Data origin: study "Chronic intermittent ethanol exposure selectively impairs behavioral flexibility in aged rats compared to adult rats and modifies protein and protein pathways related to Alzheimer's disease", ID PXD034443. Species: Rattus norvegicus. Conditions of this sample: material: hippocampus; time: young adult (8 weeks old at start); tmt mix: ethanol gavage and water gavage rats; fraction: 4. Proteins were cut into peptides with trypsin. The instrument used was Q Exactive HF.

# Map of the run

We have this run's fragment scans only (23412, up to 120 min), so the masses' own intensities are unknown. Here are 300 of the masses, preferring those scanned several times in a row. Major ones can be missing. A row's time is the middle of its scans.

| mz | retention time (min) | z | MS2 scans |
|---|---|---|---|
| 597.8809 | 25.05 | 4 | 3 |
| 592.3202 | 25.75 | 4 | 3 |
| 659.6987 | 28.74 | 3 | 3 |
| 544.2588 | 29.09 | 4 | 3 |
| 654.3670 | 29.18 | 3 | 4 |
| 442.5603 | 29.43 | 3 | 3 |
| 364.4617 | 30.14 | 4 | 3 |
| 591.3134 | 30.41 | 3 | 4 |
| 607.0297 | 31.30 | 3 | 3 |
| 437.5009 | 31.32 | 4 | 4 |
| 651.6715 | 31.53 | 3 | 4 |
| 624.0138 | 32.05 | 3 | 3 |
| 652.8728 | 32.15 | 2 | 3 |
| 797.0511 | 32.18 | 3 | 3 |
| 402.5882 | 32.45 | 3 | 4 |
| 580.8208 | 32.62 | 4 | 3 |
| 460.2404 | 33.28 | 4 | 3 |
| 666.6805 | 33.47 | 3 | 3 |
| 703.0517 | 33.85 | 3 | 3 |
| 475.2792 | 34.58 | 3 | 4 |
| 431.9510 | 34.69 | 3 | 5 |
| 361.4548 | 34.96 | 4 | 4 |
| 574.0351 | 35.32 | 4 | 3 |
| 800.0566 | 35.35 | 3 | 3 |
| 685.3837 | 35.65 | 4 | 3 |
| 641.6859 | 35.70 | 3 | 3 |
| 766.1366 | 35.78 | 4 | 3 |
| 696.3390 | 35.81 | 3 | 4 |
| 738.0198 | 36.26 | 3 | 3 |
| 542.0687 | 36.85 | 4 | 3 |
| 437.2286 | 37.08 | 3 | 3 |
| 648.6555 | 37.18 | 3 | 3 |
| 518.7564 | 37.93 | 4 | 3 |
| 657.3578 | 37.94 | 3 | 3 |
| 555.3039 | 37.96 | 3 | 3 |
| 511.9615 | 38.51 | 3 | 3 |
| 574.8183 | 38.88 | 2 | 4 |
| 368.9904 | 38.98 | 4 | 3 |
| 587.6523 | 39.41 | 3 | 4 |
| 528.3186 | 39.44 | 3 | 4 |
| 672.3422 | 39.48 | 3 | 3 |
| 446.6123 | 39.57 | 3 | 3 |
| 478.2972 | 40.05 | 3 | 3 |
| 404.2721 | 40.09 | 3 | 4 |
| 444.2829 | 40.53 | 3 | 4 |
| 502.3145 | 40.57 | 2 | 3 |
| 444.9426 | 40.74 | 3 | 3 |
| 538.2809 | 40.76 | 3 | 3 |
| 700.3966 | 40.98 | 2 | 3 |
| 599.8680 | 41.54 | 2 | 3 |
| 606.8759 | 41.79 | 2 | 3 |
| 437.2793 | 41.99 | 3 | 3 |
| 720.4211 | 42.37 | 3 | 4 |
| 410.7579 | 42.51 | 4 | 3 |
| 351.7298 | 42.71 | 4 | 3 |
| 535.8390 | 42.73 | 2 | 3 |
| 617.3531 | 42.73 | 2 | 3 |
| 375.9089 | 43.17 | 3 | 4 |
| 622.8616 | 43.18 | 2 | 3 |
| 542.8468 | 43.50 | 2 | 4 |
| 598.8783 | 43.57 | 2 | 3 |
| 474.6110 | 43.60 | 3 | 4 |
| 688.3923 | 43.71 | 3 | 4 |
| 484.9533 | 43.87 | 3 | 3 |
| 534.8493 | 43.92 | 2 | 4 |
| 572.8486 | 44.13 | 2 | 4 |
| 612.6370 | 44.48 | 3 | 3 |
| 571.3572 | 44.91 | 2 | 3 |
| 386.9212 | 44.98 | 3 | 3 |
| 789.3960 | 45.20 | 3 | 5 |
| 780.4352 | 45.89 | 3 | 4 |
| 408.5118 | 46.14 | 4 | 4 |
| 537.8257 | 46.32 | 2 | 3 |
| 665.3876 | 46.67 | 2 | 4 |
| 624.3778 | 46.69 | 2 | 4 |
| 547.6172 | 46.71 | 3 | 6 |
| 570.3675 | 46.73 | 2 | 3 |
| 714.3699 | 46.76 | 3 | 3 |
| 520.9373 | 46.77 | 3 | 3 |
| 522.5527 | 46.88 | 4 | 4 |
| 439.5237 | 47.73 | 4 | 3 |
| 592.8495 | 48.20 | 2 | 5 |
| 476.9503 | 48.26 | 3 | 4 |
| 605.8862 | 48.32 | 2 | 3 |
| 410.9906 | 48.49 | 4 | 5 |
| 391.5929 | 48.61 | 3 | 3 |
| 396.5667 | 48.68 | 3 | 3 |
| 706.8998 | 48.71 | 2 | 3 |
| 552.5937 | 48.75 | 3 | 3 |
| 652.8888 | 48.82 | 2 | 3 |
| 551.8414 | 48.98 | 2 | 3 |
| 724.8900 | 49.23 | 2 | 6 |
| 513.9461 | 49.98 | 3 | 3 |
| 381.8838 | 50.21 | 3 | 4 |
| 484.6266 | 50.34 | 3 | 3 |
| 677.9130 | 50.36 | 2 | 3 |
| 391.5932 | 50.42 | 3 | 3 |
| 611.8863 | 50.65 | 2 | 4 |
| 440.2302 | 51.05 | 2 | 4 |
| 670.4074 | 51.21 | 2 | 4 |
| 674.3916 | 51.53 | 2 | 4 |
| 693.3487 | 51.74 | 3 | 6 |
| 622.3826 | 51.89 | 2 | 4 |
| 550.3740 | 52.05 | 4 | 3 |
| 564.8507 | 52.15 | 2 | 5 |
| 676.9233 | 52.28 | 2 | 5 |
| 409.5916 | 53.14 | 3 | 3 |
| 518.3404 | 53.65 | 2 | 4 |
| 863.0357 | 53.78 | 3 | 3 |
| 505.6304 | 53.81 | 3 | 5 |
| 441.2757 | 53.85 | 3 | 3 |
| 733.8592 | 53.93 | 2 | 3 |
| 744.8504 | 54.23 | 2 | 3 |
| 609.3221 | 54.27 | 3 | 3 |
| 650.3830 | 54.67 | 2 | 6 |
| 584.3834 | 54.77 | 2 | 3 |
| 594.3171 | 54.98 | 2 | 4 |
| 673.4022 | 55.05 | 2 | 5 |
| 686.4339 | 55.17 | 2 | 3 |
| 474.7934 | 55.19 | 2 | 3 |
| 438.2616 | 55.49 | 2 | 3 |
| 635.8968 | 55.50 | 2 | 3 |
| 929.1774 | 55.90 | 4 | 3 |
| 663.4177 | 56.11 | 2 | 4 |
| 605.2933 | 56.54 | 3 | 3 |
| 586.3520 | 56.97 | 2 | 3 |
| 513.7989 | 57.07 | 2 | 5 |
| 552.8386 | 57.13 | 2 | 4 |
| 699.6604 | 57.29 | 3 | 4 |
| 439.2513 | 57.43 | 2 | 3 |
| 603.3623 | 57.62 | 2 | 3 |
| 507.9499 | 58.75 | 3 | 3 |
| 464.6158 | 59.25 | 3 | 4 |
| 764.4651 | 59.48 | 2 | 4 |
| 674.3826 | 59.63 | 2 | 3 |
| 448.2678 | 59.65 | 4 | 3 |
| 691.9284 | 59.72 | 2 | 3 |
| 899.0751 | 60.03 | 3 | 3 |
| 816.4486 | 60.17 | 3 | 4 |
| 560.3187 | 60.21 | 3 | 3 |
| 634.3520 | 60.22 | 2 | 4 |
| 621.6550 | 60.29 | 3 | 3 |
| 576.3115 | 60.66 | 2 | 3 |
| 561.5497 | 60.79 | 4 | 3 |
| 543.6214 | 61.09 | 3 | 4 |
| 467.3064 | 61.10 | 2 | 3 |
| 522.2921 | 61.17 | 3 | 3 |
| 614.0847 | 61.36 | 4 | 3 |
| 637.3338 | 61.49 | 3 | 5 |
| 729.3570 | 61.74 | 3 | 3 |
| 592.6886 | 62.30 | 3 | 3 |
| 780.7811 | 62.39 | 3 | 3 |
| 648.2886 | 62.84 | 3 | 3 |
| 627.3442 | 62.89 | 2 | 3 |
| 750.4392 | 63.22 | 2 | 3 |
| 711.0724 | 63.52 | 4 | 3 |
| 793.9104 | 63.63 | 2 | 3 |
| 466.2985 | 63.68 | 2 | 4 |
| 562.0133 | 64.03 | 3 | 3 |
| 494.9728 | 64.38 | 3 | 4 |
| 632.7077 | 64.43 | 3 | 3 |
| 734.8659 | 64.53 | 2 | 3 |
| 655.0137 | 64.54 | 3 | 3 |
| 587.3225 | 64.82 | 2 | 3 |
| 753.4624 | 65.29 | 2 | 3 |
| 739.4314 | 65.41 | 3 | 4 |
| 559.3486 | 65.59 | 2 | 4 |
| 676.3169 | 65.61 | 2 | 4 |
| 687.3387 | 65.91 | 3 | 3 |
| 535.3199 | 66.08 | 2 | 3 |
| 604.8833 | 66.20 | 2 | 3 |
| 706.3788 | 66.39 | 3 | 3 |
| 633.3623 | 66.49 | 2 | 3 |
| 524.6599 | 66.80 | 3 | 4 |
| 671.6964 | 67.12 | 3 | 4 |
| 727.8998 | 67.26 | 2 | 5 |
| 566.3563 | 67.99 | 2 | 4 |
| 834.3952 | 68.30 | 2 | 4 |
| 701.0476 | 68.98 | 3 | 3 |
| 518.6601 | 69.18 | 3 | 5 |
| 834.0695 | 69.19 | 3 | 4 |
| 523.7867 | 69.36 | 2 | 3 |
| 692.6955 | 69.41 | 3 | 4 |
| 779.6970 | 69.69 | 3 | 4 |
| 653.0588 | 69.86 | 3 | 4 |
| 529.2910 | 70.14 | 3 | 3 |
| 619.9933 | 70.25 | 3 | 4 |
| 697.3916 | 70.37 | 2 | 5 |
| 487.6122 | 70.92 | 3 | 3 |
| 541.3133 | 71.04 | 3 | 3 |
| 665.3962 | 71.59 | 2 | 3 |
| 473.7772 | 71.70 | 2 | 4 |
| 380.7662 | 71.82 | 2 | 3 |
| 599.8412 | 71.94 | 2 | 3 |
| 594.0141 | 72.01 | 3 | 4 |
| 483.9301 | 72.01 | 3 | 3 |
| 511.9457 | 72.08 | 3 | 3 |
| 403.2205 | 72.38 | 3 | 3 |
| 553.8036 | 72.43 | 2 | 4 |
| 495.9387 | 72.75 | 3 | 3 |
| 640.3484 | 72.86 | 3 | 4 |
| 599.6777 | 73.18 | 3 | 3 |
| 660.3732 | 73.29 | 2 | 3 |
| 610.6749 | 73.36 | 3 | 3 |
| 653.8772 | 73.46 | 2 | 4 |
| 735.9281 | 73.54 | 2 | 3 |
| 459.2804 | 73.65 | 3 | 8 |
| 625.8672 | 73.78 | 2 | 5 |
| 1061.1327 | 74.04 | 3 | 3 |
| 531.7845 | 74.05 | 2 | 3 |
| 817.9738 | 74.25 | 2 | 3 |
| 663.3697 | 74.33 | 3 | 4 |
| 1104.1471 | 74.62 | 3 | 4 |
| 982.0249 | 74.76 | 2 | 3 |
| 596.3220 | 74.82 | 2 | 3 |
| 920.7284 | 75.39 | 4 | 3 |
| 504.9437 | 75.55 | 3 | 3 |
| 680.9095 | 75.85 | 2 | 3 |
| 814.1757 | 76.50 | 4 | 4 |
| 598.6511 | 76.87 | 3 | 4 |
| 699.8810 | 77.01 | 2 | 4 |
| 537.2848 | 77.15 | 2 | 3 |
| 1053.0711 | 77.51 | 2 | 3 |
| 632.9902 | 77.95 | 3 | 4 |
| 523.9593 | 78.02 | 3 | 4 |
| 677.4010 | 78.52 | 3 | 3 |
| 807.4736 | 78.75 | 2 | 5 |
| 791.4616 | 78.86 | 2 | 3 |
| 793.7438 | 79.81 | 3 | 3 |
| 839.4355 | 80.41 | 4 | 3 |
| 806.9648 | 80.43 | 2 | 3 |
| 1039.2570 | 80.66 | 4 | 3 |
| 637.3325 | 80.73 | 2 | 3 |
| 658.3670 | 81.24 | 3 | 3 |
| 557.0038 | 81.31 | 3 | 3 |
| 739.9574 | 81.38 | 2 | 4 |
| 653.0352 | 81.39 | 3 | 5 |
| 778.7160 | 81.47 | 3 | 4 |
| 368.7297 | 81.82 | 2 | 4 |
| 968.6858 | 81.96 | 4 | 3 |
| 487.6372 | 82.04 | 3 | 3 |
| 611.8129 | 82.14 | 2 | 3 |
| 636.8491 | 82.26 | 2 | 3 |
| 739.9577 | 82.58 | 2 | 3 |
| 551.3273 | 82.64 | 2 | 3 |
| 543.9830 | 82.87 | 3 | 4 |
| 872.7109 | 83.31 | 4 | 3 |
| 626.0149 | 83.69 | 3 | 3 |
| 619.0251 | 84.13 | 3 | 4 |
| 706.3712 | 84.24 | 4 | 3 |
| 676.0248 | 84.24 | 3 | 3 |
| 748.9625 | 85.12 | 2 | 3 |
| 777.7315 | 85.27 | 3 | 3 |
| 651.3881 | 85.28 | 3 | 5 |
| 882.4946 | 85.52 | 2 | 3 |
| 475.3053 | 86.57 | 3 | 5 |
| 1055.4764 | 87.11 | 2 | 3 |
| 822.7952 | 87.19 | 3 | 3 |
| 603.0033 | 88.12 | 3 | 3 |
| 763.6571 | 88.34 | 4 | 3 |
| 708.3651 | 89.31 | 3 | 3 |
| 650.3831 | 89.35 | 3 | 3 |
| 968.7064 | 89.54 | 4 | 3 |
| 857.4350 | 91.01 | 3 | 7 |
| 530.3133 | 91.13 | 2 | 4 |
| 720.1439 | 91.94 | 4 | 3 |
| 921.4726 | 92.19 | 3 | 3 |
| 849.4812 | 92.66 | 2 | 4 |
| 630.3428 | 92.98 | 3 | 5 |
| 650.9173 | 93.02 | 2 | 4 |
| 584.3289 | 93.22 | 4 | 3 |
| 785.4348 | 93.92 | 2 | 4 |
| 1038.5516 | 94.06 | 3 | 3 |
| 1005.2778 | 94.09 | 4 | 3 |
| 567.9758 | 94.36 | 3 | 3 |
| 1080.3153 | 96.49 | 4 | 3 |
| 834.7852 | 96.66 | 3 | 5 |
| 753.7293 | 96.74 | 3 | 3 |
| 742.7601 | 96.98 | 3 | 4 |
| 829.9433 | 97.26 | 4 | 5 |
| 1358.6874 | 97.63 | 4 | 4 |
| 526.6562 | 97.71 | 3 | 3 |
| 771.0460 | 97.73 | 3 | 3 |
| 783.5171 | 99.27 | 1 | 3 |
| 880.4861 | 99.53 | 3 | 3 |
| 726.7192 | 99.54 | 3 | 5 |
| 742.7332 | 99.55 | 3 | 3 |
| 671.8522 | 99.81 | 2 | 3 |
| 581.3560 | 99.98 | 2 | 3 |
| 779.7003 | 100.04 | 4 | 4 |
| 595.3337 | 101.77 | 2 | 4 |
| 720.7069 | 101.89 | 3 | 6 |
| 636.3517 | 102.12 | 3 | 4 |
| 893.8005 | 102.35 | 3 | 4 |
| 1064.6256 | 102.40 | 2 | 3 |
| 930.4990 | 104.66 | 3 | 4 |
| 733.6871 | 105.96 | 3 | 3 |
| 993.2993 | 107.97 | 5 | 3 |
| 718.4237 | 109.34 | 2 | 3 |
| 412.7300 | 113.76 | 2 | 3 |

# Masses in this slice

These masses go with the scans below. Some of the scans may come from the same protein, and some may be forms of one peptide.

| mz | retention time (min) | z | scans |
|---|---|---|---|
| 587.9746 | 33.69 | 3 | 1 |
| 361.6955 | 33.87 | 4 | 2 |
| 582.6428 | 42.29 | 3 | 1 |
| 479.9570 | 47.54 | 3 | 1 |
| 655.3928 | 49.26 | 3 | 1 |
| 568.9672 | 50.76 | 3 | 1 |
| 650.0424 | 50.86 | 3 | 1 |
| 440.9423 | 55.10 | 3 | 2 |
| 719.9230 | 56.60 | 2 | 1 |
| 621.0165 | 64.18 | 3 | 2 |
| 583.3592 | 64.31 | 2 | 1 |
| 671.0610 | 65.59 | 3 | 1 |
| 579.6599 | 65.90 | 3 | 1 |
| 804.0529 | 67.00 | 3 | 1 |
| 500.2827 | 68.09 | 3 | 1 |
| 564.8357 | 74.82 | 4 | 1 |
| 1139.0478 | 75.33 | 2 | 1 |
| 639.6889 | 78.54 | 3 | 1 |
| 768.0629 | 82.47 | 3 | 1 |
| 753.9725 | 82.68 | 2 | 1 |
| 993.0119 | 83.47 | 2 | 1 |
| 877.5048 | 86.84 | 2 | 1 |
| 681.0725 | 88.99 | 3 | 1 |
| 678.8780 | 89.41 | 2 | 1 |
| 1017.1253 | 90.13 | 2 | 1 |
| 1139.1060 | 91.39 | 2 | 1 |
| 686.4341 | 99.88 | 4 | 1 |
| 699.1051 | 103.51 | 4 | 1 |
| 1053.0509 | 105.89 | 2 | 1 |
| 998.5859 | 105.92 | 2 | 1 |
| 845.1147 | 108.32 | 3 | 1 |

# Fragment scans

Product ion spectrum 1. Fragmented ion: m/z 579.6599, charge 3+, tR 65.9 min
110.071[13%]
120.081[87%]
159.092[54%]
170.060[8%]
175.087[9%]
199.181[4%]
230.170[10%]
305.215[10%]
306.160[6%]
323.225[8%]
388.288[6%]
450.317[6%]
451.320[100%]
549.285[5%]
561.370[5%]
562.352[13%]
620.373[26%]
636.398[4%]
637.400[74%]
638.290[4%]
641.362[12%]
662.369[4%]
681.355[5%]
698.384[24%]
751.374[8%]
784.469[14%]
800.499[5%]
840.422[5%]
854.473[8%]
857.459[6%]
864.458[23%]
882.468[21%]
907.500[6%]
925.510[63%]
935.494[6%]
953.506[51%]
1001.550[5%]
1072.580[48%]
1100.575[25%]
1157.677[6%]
Best candidate: ILREEGPSAFWK[TMTpro]
Reliability: very strong
Protein: Electrogenic aspartate/glutamate antiporter SLC25A12, mitochondrial (Slc25a12, F1LX07)
Ion assignments:
ion	m/z
Imm-F	120.081
Imm-W	159.092
a2	199.181
intact tag	305.215
y1	451.320
y2-NH3	620.373
y2	637.400
b5	641.362
b6-NH3	681.355
b6	698.384
y3	784.469
a8	854.473
b8-H2O	864.458
b8	882.468
y5-NH3	925.510
b9-H2O	935.494
b9	953.506
a10	1072.580
b10	1100.575

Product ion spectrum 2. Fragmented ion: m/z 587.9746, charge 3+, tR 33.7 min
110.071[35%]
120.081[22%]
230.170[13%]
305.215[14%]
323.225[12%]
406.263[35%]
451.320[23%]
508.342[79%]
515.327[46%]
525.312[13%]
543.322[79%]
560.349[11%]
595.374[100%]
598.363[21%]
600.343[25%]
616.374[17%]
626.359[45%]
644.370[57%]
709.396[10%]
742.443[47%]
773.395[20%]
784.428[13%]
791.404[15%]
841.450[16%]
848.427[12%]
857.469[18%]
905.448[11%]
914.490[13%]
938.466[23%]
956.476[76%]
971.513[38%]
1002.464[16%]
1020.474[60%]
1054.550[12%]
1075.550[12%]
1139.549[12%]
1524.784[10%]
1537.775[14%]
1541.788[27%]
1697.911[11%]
Best candidate: [TMTpro]-THTM[Oxidation]GGDFSGK[TMTpro]
Reliability: very strong
Protein: Kinesin-like protein (rCG_44775, A6I5I0)
Ion assignments:
ion	m/z
Imm-H	110.071
Imm-F	120.081
intact tag	305.215
b1	406.263
y1	451.320
y2	508.342
a2	515.327
b2-H2O	525.312
b2	543.322
y3	595.374
a3	616.374
b3-H2O	626.359
b3	644.370
y4	742.443
b4-H2O	773.395
b5-CH4SO	784.428
b4	791.404
b6-CH4SO	841.450
b5	848.427
y5	857.469
b6	905.448
y6	914.490
b7-CH4SO	956.476
y7	971.513
b7-H2O	1002.464
b7	1020.474
y8-CH4SO	1054.550

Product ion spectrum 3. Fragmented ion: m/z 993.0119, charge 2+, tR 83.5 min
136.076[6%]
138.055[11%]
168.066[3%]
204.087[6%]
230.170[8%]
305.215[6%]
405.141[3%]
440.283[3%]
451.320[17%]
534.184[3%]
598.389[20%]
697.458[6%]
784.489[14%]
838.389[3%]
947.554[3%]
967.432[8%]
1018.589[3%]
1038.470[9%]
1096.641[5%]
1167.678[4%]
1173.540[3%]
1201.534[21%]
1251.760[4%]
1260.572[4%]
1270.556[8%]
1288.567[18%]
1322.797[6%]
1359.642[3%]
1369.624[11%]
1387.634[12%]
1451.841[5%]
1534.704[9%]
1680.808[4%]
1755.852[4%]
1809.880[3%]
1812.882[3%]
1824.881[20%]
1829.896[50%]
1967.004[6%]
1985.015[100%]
Best candidate: [TMTpro]-SN[Ammonia-loss]GYEEAYSVFK[TMTpro]
Reliability: moderate
Protein: Platelet-activating factor acetylhydrolase IB subunit alpha (Pafah1b1, P63004), if the peptide is right
Ion assignments:
ion	m/z
Imm-Y	136.076
intact tag	305.215
y1	451.320
y2	598.389
y3	697.458
y4	784.489
b5	838.389
y5	947.554
b6	967.432
y6	1018.589
b7	1038.470
a8	1173.540
b8	1201.534
a9	1260.572
b9-H2O	1270.556
b9	1288.567
a10	1359.642
b10-H2O	1369.624
b10	1387.634
b11	1534.704
precursor	1985.015

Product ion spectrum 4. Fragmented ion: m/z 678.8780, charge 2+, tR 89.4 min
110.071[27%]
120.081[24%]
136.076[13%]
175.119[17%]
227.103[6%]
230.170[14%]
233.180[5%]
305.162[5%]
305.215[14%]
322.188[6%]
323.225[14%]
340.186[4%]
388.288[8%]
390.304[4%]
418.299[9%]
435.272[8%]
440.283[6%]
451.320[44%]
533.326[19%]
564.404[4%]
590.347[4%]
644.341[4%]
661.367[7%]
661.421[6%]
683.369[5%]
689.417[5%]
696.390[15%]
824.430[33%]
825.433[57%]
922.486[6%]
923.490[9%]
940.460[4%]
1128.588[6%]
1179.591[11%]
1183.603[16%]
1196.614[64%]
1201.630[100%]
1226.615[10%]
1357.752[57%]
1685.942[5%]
Best candidate: [TMTpro]-LDYPEIFR
Reliability: very strong
Protein: SET binding factor 2 (Sbf2, A0A8I6A009)
Ion assignments:
ion	m/z
Imm-F	120.081
Imm-Y	136.076
y1	175.119
y2-NH3	305.162
intact tag	305.215
y2	322.188
int(PEI)	340.186
a1	390.304
b1	418.299
y3	435.272
b2	533.326
y5-NH3	644.341
y5	661.367
b3	696.390
y6	824.430
b5	922.486

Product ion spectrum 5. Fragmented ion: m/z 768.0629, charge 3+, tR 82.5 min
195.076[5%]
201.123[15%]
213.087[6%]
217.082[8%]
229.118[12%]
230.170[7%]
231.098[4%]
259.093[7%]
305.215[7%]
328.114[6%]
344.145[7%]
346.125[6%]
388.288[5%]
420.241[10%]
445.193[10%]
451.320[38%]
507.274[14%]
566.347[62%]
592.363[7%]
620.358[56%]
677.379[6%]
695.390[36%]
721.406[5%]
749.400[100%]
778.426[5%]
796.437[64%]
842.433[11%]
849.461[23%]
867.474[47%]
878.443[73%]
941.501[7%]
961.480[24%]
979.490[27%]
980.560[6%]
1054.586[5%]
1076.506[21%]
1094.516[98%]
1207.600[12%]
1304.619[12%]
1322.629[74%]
Best candidate: [TMTpro]-DSLEETDIDIATEDK[TMTpro]
Reliability: very strong
Protein: 3',5'-cyclic-AMP phosphodiesterase 4B (Pde4b, P14646)
Ion assignments:
ion	m/z
int(SL)	201.123
int(ET-H2O)	213.087
int(TD)	217.082
int(DI)	229.118
int(ET)	231.098
int(EE)	259.093
intact tag	305.215
int(ETD-H2O)	328.114
int(DID)	344.145
int(ETD)	346.125
b1	420.241
int(TDID)	445.193
y1	451.320
b2	507.274
y2	566.347
a3	592.363
b3	620.358
y3-H2O	677.379
y3	695.390
a4	721.406
b4	749.400
y4-H2O	778.426
y4	796.437
y5-H2O	849.461
y5	867.474
b5	878.443
b6-H2O	961.480
b6	979.490
y6	980.560
b7-H2O	1076.506
b7	1094.516
b8	1207.600
b9-H2O	1304.619
b9	1322.629

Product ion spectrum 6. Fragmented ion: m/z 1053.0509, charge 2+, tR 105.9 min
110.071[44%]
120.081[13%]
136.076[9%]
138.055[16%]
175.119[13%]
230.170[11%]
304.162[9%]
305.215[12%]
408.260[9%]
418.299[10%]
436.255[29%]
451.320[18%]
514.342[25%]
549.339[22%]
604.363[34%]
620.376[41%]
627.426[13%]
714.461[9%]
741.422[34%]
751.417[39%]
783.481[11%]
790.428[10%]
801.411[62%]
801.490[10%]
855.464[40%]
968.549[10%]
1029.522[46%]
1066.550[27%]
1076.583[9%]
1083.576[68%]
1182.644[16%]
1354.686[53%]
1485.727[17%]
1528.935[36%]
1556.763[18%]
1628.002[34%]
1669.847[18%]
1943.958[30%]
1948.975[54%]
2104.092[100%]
Best candidate: [TMTpro]-MLAMPLDLDALSPEER
Reliability: very strong
Protein: Mitochondrial ribosomal protein L55 (Predicted), isoform CRA_a (Mrpl55, A6HEY4)
Ion assignments:
ion	m/z
y1	175.119
y2	304.162
intact tag	305.215
a1	408.260
b1	436.255
b2	549.339
b3	620.376
b4	751.417
y7	801.411
y9	1029.522
b7	1076.583
y12	1354.686
y13	1485.727
y14	1556.763
y15	1669.847

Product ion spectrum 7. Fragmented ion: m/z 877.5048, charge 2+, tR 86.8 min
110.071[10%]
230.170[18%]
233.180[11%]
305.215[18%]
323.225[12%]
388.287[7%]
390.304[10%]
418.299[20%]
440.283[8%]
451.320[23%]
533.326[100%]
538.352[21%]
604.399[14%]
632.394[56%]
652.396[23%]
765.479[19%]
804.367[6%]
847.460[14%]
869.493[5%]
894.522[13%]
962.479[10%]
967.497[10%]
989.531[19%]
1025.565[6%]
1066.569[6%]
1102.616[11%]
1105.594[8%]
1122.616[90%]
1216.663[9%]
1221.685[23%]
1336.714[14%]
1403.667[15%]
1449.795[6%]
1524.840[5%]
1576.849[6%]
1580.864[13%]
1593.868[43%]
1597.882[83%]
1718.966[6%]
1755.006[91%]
Best candidate: [TMTpro]-LDVPMELNSK[TMTpro]
Reliability: very strong
Protein: Basal cell adhesion molecule (Bcam, Q9ESS6)
Ion assignments:
ion	m/z
intact tag	305.215
a1	390.304
b1	418.299
y1	451.320
b2	533.326
y2	538.352
a3	604.399
b3	632.394
y3	652.396
y4	765.479
y5	894.522
b6	989.531
y6	1025.565
b7	1102.616
y7-NH3	1105.594
y7	1122.616
b8	1216.663
y8	1221.685
y9	1336.714

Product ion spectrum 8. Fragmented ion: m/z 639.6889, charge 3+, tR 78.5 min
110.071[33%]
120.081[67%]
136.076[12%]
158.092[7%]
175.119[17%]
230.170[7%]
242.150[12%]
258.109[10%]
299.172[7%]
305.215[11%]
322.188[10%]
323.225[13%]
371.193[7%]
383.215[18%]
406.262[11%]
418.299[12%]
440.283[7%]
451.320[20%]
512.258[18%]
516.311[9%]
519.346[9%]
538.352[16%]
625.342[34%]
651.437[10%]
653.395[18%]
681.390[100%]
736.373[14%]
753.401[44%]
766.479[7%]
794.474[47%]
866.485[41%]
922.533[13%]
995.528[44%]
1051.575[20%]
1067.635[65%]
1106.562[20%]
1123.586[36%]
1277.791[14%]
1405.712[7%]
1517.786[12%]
Best candidate: [TMTpro]-TQFLQELQLEHAR
Reliability: very strong
Protein: Electrogenic aspartate/glutamate antiporter SLC25A12, mitochondrial (Slc25a12, F1LX07)
Ion assignments:
ion	m/z
Imm-H	110.071
Imm-F	120.081
y1-NH3	158.092
y1	175.119
int(LQ)	242.150
int(QE)	258.109
intact tag	305.215
int(LQE)	371.193
y3	383.215
b1	406.262
y4	512.258
b2-H2O	516.311
y5	625.342
a3	653.395
b3	681.390
y6-NH3	736.373
y6	753.401
a4	766.479
b4	794.474
y7	866.485
b5	922.533
y8	995.528
b6	1051.575
y9-NH3	1106.562
y9	1123.586

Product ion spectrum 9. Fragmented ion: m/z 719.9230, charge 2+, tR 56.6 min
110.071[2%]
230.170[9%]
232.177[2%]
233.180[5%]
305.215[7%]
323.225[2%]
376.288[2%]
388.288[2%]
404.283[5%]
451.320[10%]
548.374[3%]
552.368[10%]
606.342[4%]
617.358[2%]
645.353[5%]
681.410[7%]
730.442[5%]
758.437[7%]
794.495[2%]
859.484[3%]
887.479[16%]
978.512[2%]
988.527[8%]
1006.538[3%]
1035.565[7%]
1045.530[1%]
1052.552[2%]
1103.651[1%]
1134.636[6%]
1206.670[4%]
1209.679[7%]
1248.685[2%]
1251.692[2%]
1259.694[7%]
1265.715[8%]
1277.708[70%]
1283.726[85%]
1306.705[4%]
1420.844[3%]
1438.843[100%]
Best candidate: [TMTpro]-VQEPETK[TMTpro]
Reliability: strong
Protein: EH domain binding protein 1-like 1 (Ehbp1l1, A0A8I5ZY32)
Ion assignments:
ion	m/z
intact tag	305.215
a1	376.288
b1	404.283
y1	451.320
y2	552.368
y3	681.410
a4	730.442
b4	758.437
a5	859.484
b5	887.479
b6	988.527
y6	1035.565
precursor	1438.843

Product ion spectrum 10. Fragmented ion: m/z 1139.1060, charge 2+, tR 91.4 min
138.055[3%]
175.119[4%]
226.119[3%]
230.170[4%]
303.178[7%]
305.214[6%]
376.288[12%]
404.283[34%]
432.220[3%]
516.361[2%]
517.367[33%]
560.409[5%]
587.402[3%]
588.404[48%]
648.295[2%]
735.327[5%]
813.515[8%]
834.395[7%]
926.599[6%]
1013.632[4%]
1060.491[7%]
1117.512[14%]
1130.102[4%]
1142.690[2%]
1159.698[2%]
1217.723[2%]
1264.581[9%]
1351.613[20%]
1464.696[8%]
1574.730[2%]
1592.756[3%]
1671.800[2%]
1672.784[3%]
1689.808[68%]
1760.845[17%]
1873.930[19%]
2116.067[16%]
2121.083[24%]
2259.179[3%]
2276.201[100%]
Best candidate: [TMTpro]-VLAPQISFGPEVSSEEQR
Reliability: very strong
Protein: Ribosyldihydronicotinamide dehydrogenase [quinone] (Nqo2, Q6AY80)
Ion assignments:
ion	m/z
y1	175.119
int(PQ)	226.119
y2	303.178
intact tag	305.214
a1	376.288
b1	404.283
y3	432.220
b2	517.367
a3	560.409
b3	588.404
y5	648.295
y6	735.327
b5	813.515
y7	834.395
b6	926.599
b7	1013.632
y9	1060.491
y10	1117.512
precursor-H2O²⁺	1130.102
b8-H2O	1142.690
b9	1217.723
y11	1264.581
y12	1351.613
y13	1464.696
y14	1592.756
y15-H2O	1671.800
y15-NH3	1672.784
y15	1689.808
y16	1760.845
y17	1873.930

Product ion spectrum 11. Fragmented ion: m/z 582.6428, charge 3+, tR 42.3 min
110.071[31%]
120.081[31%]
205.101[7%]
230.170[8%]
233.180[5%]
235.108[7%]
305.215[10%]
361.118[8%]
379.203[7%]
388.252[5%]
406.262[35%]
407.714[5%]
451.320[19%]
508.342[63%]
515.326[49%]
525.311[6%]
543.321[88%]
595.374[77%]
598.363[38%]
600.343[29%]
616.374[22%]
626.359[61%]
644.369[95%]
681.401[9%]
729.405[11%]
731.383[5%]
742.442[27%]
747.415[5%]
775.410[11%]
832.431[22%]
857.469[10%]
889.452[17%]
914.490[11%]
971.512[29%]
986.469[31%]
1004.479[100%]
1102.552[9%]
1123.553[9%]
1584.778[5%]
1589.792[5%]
Against scan 2, this peptide measures about 16.00 Da lighter. The peaks in common include that scan's b3, y1, y2, y3, y4, y5, y6 and y7. Moved by the same mass: that scan's b4 to 775.410, b5 to 832.431, b6 to 889.452, b7 to 1004.479.
Best candidate: [TMTpro]-THTMGGDFSGK[TMTpro]
Reliability: very strong
Protein: Kinesin-like protein (rCG_44775, A6I5I0)
Ion assignments:
ion	m/z
Imm-H	110.071
Imm-F	120.081
int(FS)	235.108
intact tag	305.215
int(MGGD)	361.118
b4-H2O²⁺	379.203
b1	406.262
b5-H2O²⁺	407.714
y1	451.320
y2	508.342
a2	515.326
b2-H2O	525.311
b2	543.321
y3	595.374
a3	616.374
b3-H2O	626.359
b3	644.369
y4	742.442
a4	747.415
b4	775.410
b5	832.431
y5	857.469
b6	889.452
y6	914.490
y7	971.512
b7-H2O	986.469
b7	1004.479
y8	1102.552

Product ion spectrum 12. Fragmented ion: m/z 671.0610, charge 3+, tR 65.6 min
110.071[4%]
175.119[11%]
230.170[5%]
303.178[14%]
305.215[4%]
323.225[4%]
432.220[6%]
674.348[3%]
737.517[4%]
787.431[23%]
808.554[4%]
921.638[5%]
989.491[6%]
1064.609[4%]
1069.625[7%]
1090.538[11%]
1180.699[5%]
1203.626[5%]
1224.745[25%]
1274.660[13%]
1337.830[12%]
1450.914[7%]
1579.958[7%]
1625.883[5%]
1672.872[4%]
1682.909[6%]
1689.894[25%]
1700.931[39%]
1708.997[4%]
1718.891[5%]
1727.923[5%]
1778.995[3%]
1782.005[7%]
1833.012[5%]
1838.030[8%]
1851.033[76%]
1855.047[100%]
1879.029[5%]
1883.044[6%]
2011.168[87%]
Best candidate: [TMTpro]-K[TMTpro]ALTSDILEEQR
Reliability: very strong
Protein: Ribosyldihydronicotinamide dehydrogenase [quinone] (Nqo2, Q6AY80)
Ion assignments:
ion	m/z
y1	175.119
y2	303.178
intact tag	305.215
y3	432.220
y5	674.348
b1	737.517
y6	787.431
b2	808.554
b3	921.638
y8	989.491
y9	1090.538
y10	1203.626
b6	1224.745
y11	1274.660
b7	1337.830
b8	1450.914
b9	1579.958
b10	1708.997
precursor	2011.168

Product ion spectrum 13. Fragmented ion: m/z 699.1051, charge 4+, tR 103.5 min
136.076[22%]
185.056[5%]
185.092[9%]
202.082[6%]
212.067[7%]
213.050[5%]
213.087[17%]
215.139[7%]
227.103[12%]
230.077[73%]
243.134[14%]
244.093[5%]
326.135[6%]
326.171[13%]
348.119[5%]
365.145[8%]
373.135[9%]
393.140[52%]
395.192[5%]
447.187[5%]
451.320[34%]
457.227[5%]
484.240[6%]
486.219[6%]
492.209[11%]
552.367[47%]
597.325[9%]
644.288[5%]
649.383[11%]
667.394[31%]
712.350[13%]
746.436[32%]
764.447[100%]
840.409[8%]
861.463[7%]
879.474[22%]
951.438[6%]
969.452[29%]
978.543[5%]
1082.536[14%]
Best candidate: DNYVPEVSALDQEIIEVDPDTK[TMTpro]
Reliability: strong
Protein: Small ribosomal subunit protein eS17 (Rps17, P04644)
Ion assignments:
ion	m/z
Imm-Y	136.076
int(DP-CO)	185.092
a2	202.082
b2-H2O	212.067
b2-NH3	213.050
int(DP)	213.087
int(EI-CO)	215.139
int(PE)	227.103
b2	230.077
int(EI)	243.134
int(DQ)	244.093
int(VPE)	326.171
a3	365.145
int(DQE)	373.135
b3	393.140
y1	451.320
int(IEVD)	457.227
int(PEVSA)	484.240
int(LDQE)	486.219
b4	492.209
y2	552.367
int(PEVSAL)	597.325
y3-H2O	649.383
y3	667.394
y4-H2O	746.436
y4	764.447
y5-H2O	861.463
y5	879.474
y6	978.543

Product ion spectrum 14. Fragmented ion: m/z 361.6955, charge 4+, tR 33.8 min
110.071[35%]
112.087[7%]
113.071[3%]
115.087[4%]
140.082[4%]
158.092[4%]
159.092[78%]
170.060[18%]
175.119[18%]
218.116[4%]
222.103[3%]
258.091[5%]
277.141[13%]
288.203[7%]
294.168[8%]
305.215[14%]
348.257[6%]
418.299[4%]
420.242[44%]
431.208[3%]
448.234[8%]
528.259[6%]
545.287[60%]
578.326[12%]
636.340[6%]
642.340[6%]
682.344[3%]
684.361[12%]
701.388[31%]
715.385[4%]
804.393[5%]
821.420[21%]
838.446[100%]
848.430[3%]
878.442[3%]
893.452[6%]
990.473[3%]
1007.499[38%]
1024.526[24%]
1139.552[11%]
Best candidate: [TMTpro]-DWHRPC[Carbamidomethyl]LR
Reliability: very strong
Protein: Cysteine-rich protein 2 (Crip2, P36201)
Ion assignments:
ion	m/z
Imm-H	110.071
Imm-R-NH3	112.087
y1-NH3	158.092
Imm-W	159.092
y1	175.119
int(PC[Carbamidomethyl])	258.091
y2	288.203
int(HR)	294.168
intact tag	305.215
b1	420.242
y3-NH3	431.208
y3	448.234
y4-NH3	528.259
y4	545.287
a2	578.326
y5-NH3	684.361
y5	701.388
a3	715.385
y6-NH3	821.420
y6	838.446
y7-NH3	1007.499
y7	1024.526

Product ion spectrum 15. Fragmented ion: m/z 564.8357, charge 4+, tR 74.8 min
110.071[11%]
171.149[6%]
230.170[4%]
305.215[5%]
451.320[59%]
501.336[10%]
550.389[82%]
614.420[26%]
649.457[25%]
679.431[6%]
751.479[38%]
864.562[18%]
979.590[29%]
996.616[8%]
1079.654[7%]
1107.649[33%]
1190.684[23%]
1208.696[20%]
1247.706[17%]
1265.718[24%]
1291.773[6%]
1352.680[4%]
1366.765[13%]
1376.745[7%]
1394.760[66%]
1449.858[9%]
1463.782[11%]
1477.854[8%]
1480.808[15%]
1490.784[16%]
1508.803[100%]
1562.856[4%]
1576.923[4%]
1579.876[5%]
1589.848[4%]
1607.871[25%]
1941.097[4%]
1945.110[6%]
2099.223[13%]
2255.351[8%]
Best candidate: [TMTpro]-PVIHIDQTGENVVVK[TMTpro]
Reliability: very strong
Protein: Amine oxidase [flavin-containing] B (Maob, P19643)
Ion assignments:
ion	m/z
Imm-H	110.071
intact tag	305.215
y1	451.320
b2	501.336
y2	550.389
b3	614.420
y3	649.457
b4	751.479
b5	864.562
b6	979.590
a7	1079.654
b7	1107.649
b8-H2O	1190.684
b8	1208.696
b9-H2O	1247.706
b9	1265.718
a10	1366.765
b10-H2O	1376.745
b10	1394.760
a11	1480.808
b11-H2O	1490.784
b11	1508.803
a12	1579.876
b12-H2O	1589.848
b12	1607.871

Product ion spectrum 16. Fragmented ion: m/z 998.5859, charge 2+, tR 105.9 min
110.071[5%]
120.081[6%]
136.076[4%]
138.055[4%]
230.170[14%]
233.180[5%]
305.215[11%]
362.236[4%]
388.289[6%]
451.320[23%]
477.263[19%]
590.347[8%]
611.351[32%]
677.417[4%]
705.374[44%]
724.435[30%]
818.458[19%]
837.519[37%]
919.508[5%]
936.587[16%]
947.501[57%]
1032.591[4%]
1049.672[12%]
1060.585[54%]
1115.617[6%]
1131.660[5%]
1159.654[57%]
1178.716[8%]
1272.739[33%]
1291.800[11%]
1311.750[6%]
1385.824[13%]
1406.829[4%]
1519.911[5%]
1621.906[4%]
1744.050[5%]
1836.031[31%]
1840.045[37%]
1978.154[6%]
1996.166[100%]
Best candidate: [TMTpro]-GDLDLELVLLC[Carbamidomethyl]K[TMTpro]
Reliability: very strong
Protein: Interleukin enhancer-binding factor 3 (Ilf3, Q9JIL3)
Ion assignments:
ion	m/z
intact tag	305.215
b1	362.236
y1	451.320
b2	477.263
b3	590.347
y2	611.351
b4	705.374
y3	724.435
b5	818.458
y4	837.519
a6	919.508
y5	936.587
b6	947.501
a7	1032.591
y6	1049.672
b7	1060.585
a8	1131.660
b8	1159.654
y7	1178.716
b9	1272.739
y8	1291.800
b10	1385.824
y9	1406.829
y10	1519.911
precursor	1996.166

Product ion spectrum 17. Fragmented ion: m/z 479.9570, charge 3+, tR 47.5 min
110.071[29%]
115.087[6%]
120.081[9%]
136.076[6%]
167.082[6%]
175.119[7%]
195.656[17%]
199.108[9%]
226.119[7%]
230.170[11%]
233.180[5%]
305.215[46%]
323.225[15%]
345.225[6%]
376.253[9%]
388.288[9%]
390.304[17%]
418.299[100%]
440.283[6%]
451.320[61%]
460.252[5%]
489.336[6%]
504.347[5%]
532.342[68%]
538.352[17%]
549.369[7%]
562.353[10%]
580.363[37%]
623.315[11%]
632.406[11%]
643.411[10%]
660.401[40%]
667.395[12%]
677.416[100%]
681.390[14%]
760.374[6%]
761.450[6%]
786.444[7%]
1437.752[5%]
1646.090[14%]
Best candidate: [TMTpro]-LNQTPEK[TMTpro]
Reliability: very strong
Protein: SET binding factor 2 (Sbf2, A0A8I6A009)
Ion assignments:
ion	m/z
int(TP)	199.108
intact tag	305.215
a1	390.304
b1	418.299
y1	451.320
a2	504.347
b2	532.342
y2-H2O	562.353
y2	580.363
a3	632.406
b3	660.401
y3	677.416
b4	761.450

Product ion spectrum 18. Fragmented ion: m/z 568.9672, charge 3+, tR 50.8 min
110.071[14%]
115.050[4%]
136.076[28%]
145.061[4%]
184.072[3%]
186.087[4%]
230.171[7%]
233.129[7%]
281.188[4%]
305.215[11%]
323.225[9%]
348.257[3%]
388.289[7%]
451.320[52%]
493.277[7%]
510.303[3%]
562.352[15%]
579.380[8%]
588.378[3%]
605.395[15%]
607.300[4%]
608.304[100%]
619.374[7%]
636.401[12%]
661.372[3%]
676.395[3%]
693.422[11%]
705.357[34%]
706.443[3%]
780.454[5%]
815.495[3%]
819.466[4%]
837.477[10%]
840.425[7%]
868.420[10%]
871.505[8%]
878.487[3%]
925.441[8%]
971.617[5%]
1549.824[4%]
Best candidate: [TMTpro]-MGDPYGSGGQK[TMTpro]
Reliability: very strong
Protein: Splicing factor proline and glutamine rich (Sfpq, A0ABZ3NND6)
Ion assignments:
ion	m/z
int(GG)	115.050
Imm-Y	136.076
int(GS)	145.061
int(GQ)	186.087
intact tag	305.215
y1	451.320
b2	493.277
y2-NH3	562.352
y2	579.380
b3	608.304
y3-NH3	619.374
y3	636.401
y4-NH3	676.395
y4	693.422
b4	705.357
y5	780.454
y6-H2O	819.466
y6	837.477
a5	840.425
b5	868.420
b6	925.441

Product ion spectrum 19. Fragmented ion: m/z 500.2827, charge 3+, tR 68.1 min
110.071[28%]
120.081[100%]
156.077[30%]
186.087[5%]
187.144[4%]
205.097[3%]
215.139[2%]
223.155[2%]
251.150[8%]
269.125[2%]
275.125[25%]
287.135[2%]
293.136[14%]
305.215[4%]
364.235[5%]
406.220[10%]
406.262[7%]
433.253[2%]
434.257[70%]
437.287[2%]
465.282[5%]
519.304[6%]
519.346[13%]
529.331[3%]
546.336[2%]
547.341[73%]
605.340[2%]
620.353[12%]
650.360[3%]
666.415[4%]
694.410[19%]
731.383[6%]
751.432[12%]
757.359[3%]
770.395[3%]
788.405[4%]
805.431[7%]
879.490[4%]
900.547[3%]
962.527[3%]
Best candidate: [TMTpro]-EIFGQTIIHH
Reliability: very strong
Protein: Electrogenic aspartate/glutamate antiporter SLC25A12, mitochondrial (Slc25a12, F1LX07)
Ion assignments:
ion	m/z
Imm-H	110.071
Imm-F	120.081
y1	156.077
int(GQ)	186.087
int(TI-CO)	187.144
int(FG)	205.097
int(TI)	215.139
int(IH-CO)	223.155
int(IH)	251.150
int(GQT-H2O)	269.125
y2-H2O	275.125
int(GQT)	287.135
y2	293.136
intact tag	305.215
int(IIH)	364.235
y3	406.220
a1	406.262
b1	434.257
int(TIIH)	465.282
y4	519.304
a2	519.346
b2-H2O	529.331
b2	547.341
y5	620.353
a3	666.415
b3	694.410
y6-NH3	731.383
b4	751.432
y7-NH3	788.405
y7	805.431
b5	879.490
b6-H2O	962.527

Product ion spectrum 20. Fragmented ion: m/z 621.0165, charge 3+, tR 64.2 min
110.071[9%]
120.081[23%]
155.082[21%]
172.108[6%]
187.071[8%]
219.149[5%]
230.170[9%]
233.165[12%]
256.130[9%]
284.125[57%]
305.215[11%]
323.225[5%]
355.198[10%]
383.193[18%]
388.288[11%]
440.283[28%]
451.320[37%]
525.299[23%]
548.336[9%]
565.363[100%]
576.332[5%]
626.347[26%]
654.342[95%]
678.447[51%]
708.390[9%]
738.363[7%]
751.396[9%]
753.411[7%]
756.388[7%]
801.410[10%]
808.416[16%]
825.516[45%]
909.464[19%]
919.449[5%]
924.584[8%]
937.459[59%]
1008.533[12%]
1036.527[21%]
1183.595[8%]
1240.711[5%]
Best candidate: [TMTpro]-YGEPGEVFINK[TMTpro]
Reliability: very strong
Protein: Splicing factor proline and glutamine rich (Sfpq, A0ABZ3NND6)
Ion assignments:
ion	m/z
Imm-F	120.081
int(PG)	155.082
int(GE)	187.071
int(GEP)	284.125
intact tag	305.215
int(PGEV)	383.193
a1	440.283
y1	451.320
b2	525.299
y2-NH3	548.336
y2	565.363
a3	626.347
b3	654.342
y3	678.447
b4	751.396
b5	808.416
y4	825.516
a6	909.464
b6-H2O	919.449
y5	924.584
b6	937.459
a7	1008.533
b7	1036.527
b8	1183.595

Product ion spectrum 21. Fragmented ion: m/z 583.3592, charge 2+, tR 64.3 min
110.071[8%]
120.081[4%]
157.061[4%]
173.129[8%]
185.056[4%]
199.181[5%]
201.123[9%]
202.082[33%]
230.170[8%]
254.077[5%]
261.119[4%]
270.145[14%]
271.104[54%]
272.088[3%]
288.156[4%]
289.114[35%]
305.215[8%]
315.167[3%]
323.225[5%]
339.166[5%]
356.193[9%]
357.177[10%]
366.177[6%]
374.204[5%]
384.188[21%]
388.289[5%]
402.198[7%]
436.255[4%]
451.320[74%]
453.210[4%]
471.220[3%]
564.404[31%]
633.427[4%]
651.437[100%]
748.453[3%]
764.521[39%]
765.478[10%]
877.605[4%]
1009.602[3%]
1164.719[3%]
Best candidate: SNSLISIK[TMTpro]
Reliability: very strong
Protein: U5 small nuclear ribonucleoprotein 200 kDa helicase (Snrnp200, F1LNJ2)
Ion assignments:
ion	m/z
int(SL-CO)	173.129
b2-NH3	185.056
int(SL)	201.123
b2	202.082
a3	261.119
b3-H2O	271.104
b3-NH3	272.088
b3	289.114
intact tag	305.215
int(NSL)	315.167
a4	374.204
b4-H2O	384.188
b4	402.198
y1	451.320
y2	564.404
y3-H2O	633.427
y3	651.437
y4	764.521
y5	877.605

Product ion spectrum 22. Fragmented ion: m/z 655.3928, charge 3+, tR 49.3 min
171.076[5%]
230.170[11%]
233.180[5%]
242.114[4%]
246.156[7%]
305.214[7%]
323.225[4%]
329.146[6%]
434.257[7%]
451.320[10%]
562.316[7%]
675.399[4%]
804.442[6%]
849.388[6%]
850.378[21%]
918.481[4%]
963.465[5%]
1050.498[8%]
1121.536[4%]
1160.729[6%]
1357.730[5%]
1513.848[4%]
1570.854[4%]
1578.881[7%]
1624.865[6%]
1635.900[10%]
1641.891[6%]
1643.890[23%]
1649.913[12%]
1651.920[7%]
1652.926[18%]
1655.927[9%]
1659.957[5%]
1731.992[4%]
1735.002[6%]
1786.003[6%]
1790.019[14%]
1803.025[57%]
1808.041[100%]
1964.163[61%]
Best candidate: [TMTpro]-EQIENYK[TMTpro]K[TMTpro]
Reliability: strong
Protein: Alpha-(1,6)-fucosyltransferase (Fut8, Q6EV76)
Ion assignments:
ion	m/z
intact tag	305.214
b1	434.257
y1	451.320
b2	562.316
b3	675.399
b4	804.442
b5	918.481
y4	1160.729
b7	1513.848
precursor	1964.163

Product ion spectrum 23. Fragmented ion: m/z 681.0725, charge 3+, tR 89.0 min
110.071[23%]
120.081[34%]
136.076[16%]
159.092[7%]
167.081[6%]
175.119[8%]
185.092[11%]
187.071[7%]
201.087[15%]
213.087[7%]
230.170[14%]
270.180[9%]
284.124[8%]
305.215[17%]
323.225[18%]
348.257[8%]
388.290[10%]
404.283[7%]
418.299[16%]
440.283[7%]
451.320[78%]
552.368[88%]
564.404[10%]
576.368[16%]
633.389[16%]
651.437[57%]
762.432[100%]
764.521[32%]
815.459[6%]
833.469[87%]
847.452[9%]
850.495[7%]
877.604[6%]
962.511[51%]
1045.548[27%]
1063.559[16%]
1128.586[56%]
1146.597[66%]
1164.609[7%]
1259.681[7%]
Best candidate: no peptide assigned

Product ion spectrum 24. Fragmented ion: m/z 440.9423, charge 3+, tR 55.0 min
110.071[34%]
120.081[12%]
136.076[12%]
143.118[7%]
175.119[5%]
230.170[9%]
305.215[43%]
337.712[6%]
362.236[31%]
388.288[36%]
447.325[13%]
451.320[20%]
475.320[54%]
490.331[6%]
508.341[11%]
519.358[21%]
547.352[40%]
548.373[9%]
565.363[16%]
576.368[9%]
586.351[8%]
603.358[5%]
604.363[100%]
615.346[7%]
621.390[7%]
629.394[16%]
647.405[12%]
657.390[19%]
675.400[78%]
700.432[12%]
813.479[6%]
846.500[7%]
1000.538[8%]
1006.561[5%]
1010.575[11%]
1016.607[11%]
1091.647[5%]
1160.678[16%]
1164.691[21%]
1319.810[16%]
Best candidate: unknown

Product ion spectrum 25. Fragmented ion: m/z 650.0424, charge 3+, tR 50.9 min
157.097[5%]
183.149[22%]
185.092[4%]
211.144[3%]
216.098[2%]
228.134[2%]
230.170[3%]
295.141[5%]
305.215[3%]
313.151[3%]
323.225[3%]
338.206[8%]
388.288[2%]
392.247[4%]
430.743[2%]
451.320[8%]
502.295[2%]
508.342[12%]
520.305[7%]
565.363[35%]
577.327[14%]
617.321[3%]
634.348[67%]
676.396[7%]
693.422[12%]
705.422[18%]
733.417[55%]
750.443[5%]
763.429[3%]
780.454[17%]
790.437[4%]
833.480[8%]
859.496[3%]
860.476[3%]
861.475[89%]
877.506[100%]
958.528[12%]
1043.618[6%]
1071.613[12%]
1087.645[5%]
Best candidate: [TMTpro]-SQGGVQPIPSQGGK[TMTpro]
Reliability: very strong
Protein: Family with sequence similarity 120 member A (Fam120a, D4AB03)
Ion assignments:
ion	m/z
int(GV)	157.097
int(PI-CO)	183.149
int(PS)	185.092
int(PI)	211.144
int(SQ)	216.098
int(VQ)	228.134
int(PSQ-H2O)	295.141
intact tag	305.215
int(PSQ)	313.151
b1	392.247
y6-NH3²⁺	430.743
y1	451.320
b2-H2O	502.295
y2	508.342
b2	520.305
y3	565.363
b3	577.327
b4-NH3	617.321
b4	634.348
y4-NH3	676.396
y4	693.422
a5	705.422
b5	733.417
y5-NH3	763.429
y5	780.454
a6	833.480
y6-H2O	859.496
y6-NH3	860.476
b6	861.475
y6	877.506
b7	958.528
a8	1043.618
b8	1071.613
y8	1087.645

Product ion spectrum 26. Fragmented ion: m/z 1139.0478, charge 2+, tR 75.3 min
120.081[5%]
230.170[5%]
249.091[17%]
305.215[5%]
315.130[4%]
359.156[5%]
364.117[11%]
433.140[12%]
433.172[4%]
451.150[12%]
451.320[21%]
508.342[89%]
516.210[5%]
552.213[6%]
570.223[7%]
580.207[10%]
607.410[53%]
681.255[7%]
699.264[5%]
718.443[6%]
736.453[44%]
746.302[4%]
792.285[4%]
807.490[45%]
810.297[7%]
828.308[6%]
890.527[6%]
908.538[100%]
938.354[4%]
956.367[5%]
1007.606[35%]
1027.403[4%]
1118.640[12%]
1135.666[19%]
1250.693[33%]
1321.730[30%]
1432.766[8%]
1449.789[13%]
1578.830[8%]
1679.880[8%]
Best candidate: M[Oxidation]TDSFTEQADQVTAEVGK[TMTpro]
Reliability: very strong
Protein: Dihydropteridine reductase (Qdpr, P11348)
Ion assignments:
ion	m/z
Imm-F	120.081
b2	249.091
intact tag	305.215
int(QAD)	315.130
int(TEQ)	359.156
b3	364.117
b4-H2O	433.140
b4	451.150
y1	451.320
y2	508.342
b5-H2O	580.207
y3	607.410
b6-H2O	681.255
b6	699.264
y4-H2O	718.443
y4	736.453
y5	807.490
b7-H2O	810.297
b7	828.308
y6-H2O	890.527
y6	908.538
b8-H2O	938.354
b8	956.367
y7	1007.606
b9	1027.403
y8-NH3	1118.640
y8	1135.666
y9	1250.693
y10	1321.730
y11-NH3	1432.766
y11	1449.789
y12	1578.830
y13	1679.880

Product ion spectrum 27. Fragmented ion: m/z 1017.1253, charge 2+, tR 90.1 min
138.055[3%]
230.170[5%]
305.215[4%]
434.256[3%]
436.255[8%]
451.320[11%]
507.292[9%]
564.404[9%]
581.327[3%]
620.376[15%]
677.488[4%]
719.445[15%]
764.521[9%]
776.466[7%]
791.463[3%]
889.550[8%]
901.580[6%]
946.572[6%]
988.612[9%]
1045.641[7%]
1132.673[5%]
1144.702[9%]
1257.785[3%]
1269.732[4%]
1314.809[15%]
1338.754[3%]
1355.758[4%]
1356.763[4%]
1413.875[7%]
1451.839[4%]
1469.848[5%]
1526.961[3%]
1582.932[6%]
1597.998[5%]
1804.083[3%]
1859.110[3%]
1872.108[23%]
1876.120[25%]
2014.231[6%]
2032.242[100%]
Best candidate: [TMTpro]-MALVGLGVSHSILK[TMTpro]
Reliability: very strong
Protein: Cytochrome b-c1 complex subunit 2, mitochondrial (Uqcrc2, P32551)
Ion assignments:
ion	m/z
intact tag	305.215
b1	436.255
y1	451.320
b2	507.292
y2	564.404
b3	620.376
y3	677.488
b4	719.445
y4	764.521
b5	776.466
b6	889.550
y5	901.580
b7	946.572
y6	988.612
b8	1045.641
b9	1132.673
y8	1144.702
y9	1257.785
b10	1269.732
y10	1314.809
b11-H2O	1338.754
b11	1356.763
y11	1413.875
b12-H2O	1451.839
b12	1469.848
y12	1526.961
b13	1582.932
y13	1597.998

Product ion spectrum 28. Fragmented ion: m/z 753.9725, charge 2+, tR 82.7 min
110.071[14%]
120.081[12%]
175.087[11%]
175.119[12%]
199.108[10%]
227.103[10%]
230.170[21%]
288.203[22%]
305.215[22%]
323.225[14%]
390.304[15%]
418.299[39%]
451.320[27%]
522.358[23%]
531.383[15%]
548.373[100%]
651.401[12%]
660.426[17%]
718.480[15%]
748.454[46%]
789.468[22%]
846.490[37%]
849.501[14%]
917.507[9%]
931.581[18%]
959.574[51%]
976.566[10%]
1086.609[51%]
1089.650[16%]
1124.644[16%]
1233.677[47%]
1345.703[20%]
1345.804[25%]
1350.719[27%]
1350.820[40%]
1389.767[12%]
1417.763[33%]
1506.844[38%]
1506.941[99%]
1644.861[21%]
Best candidate: [TMTpro]-ILEEGLPK[TMTpro]
Reliability: very strong
Protein: Progestin and adipoQ receptor family member VIII (Paqr8, A0A8I5XVB9)
Ion assignments:
ion	m/z
intact tag	305.215
a1	390.304
b1	418.299
y1	451.320
b2	531.383
y2	548.373
b3	660.426
y4	718.480
b4	789.468
b5	846.490
a6	931.581
b6	959.574
y6	976.566
y7	1089.650
precursor	1506.941

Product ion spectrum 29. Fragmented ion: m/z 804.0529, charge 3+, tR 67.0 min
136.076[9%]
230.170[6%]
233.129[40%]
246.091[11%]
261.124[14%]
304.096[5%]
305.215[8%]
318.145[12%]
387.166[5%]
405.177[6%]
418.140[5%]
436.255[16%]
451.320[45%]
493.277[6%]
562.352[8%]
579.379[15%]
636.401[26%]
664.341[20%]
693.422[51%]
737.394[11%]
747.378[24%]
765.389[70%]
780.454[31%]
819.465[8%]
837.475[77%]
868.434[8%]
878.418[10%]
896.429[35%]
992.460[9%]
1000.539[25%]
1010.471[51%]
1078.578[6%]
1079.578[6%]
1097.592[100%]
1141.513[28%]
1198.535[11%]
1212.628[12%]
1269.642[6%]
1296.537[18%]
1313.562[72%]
Compared with scan 18, this peptide measures about 705.26 Da heavier. Recurring here: that scan's b2, y1, y2, y3, y4, y5 and y6. Moved by the same mass: scan 18's b3 to 1313.562 (b11 here).
Best candidate: [TMTpro]-MGGGGTMNMGDPYGSGGQK[TMTpro]
Reliability: very strong
Protein: Splicing factor proline and glutamine rich (Sfpq, A0ABZ3NND6)
Ion assignments:
ion	m/z
Imm-Y	136.076
int(PY-CO)	233.129
int(MN)	246.091
int(PY)	261.124
int(MGD)	304.096
intact tag	305.215
int(PYG)	318.145
int(PYGS)	405.177
int(NMGD)	418.140
b1	436.255
y1	451.320
b2	493.277
y2-NH3	562.352
y2	579.379
y3	636.401
b5	664.341
y4	693.422
a6	737.394
b6-H2O	747.378
b6	765.389
y5	780.454
y6-H2O	819.465
y6	837.475
a7	868.434
b7-H2O	878.418
b7	896.429
b8-H2O	992.460
y7	1000.539
b8	1010.471
y8-H2O	1079.578
y8	1097.592
b9	1141.513
b10	1198.535
y9	1212.628
y10	1269.642
b11-NH3	1296.537
b11	1313.562

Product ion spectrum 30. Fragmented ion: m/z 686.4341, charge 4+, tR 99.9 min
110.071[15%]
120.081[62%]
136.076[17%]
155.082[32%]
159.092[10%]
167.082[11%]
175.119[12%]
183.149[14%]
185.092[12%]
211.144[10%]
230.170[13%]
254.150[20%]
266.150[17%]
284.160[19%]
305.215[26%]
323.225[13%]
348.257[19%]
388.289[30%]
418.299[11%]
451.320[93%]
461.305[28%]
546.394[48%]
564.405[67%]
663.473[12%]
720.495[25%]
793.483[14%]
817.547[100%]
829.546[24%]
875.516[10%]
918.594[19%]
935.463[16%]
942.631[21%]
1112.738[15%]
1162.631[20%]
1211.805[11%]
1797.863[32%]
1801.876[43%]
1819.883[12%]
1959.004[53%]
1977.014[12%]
Best candidate: LK[TMTpro]PSVIIGVAGAGPLFTPGVIK[TMTpro]
Reliability: very strong
Protein: Malic enzyme (Me2, A0A0G2K502)
Ion assignments:
ion	m/z
Imm-F	120.081
int(GP)	155.082
int(PS-H2O)	167.082
int(PL-CO)	183.149
int(PS)	185.092
int(PL)	211.144
int(PGV)	254.150
int(PSV-H2O)	266.150
int(PSV)	284.160
intact tag	305.215
y1	451.320
b2	546.394
y2	564.405
y3	663.473
y4	720.495
y5	817.547
b5	829.546
y6	918.594
b6	942.631
b8	1112.738
b9	1211.805

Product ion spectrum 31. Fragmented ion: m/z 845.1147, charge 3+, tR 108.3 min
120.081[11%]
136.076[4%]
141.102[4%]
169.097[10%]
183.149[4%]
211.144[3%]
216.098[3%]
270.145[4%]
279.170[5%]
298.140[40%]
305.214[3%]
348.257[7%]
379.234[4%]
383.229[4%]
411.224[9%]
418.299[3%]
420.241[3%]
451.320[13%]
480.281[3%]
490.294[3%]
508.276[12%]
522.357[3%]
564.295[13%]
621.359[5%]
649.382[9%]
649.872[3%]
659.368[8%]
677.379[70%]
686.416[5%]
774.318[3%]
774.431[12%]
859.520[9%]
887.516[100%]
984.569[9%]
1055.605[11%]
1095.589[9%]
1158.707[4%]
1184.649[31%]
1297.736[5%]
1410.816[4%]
Best candidate: [TMTpro]-DGSIPLPAEILAGGC[Carbamidomethyl]AGGSQVIF
Reliability: very strong
Protein: Electrogenic aspartate/glutamate antiporter SLC25A12, mitochondrial (Slc25a12, F1LX07)
Ion assignments:
ion	m/z
Imm-F	120.081
int(PA-CO)	141.102
int(PA)	169.097
int(IP-CO)	183.149
int(IP)	211.144
int(SQ)	216.098
y2	279.170
int(PAE)	298.140
intact tag	305.214
int(PLPA)	379.234
int(LPAE)	411.224
b1	420.241
int(PLPAE)	508.276
b3	564.295
int(PLPAEI)	621.359
a4	649.382
b4-H2O	659.368
b4	677.379
b5	774.431
a6	859.520
b6	887.516
b7	984.569
b8	1055.605
b9	1184.649
b10	1297.736
b11	1410.816

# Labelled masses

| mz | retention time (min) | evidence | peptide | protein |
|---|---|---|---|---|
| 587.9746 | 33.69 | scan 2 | [TMTpro]-THTM[Oxidation]GGDFSGK[TMTpro] | Kinesin-like protein (A6I5I0) |
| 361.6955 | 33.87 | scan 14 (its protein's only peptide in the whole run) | [TMTpro]-DWHRPC[Carbamidomethyl]LR | Crip2 (rests on one peptide) |
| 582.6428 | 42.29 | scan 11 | [TMTpro]-THTMGGDFSGK[TMTpro] | Kinesin-like protein (A6I5I0) |
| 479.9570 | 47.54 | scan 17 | [TMTpro]-LNQTPEK[TMTpro] | Sbf2 |
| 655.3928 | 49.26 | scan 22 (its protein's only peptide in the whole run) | [TMTpro]-EQIENYK[TMTpro]K[TMTpro] | Fut8 (rests on one peptide) |
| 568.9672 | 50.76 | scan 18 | [TMTpro]-MGDPYGSGGQK[TMTpro] | Sfpq |
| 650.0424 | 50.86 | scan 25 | [TMTpro]-SQGGVQPIPSQGGK[TMTpro] | Fam120a |
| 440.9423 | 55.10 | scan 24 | unlabelled | - |
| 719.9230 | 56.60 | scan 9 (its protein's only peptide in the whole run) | [TMTpro]-VQEPETK[TMTpro] | Ehbp1l1 (rests on one peptide) |
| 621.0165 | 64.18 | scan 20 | [TMTpro]-YGEPGEVFINK[TMTpro] | Sfpq |
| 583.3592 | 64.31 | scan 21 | SNSLISIK[TMTpro] | Snrnp200 |
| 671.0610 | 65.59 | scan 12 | [TMTpro]-K[TMTpro]ALTSDILEEQR | Nqo2 |
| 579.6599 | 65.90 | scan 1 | ILREEGPSAFWK[TMTpro] | Slc25a12 |
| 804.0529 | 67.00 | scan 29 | [TMTpro]-MGGGGTMNMGDPYGSGGQK[TMTpro] | Sfpq |
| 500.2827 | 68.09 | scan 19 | [TMTpro]-EIFGQTIIHH | Slc25a12 |
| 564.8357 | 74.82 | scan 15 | [TMTpro]-PVIHIDQTGENVVVK[TMTpro] | Maob |
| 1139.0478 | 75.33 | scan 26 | M[Oxidation]TDSFTEQADQVTAEVGK[TMTpro] | Qdpr |
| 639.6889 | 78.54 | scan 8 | [TMTpro]-TQFLQELQLEHAR | Slc25a12 |
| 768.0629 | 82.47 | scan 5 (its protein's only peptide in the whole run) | [TMTpro]-DSLEETDIDIATEDK[TMTpro] | Pde4b (rests on one peptide) |
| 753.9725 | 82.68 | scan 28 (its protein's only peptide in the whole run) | [TMTpro]-ILEEGLPK[TMTpro] | Paqr8 (rests on one peptide) |
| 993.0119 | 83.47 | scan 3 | [TMTpro]-SN[Ammonia-loss]GYEEAYSVFK[TMTpro] (uncertain) | Pafah1b1, if the peptide is right |
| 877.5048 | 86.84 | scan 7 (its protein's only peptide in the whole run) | [TMTpro]-LDVPMELNSK[TMTpro] | Bcam (rests on one peptide) |
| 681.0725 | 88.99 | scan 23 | unlabelled | - |
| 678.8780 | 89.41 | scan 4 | [TMTpro]-LDYPEIFR | Sbf2 |
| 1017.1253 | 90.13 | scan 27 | [TMTpro]-MALVGLGVSHSILK[TMTpro] | Uqcrc2 |
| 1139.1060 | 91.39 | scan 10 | [TMTpro]-VLAPQISFGPEVSSEEQR | Nqo2 |
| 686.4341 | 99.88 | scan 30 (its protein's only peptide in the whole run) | LK[TMTpro]PSVIIGVAGAGPLFTPGVIK[TMTpro] | Me2 (rests on one peptide) |
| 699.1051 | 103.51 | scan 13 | DNYVPEVSALDQEIIEVDPDTK[TMTpro] | Rps17 |
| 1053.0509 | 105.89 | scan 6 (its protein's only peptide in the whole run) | [TMTpro]-MLAMPLDLDALSPEER | Mrpl55 (rests on one peptide) |
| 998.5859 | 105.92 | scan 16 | [TMTpro]-GDLDLELVLLC[Carbamidomethyl]K[TMTpro] | Ilf3 |
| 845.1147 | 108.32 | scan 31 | [TMTpro]-DGSIPLPAEILAGGC[Carbamidomethyl]AGGSQVIF | Slc25a12 |

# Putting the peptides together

- Scans 1, 8, 19 and 31: 4 peptides of Electrogenic aspartate/glutamate antiporter SLC25A12, mitochondrial (Slc25a12, F1LX07). These scans cover residues 113-122, 151-163, 420-442 and 566-577 of its 676 residues.
- Scans 4 and 17: 2 peptides of SET binding factor 2 (Sbf2, A0A8I6A009). These scans cover residues 126-133 and 1708-1714 of its 1904 residues.
- Scans 10 and 12: 2 peptides of Ribosyldihydronicotinamide dehydrogenase [quinone] (Nqo2, Q6AY80). These scans cover residues 79-90 and 184-201 of its 231 residues.
- Scans 18, 20 and 29: 3 peptides of Splicing factor proline and glutamine rich (Sfpq, A0ABZ3NND6). These scans cover residues 333-343 and 625-643 of its 720 residues.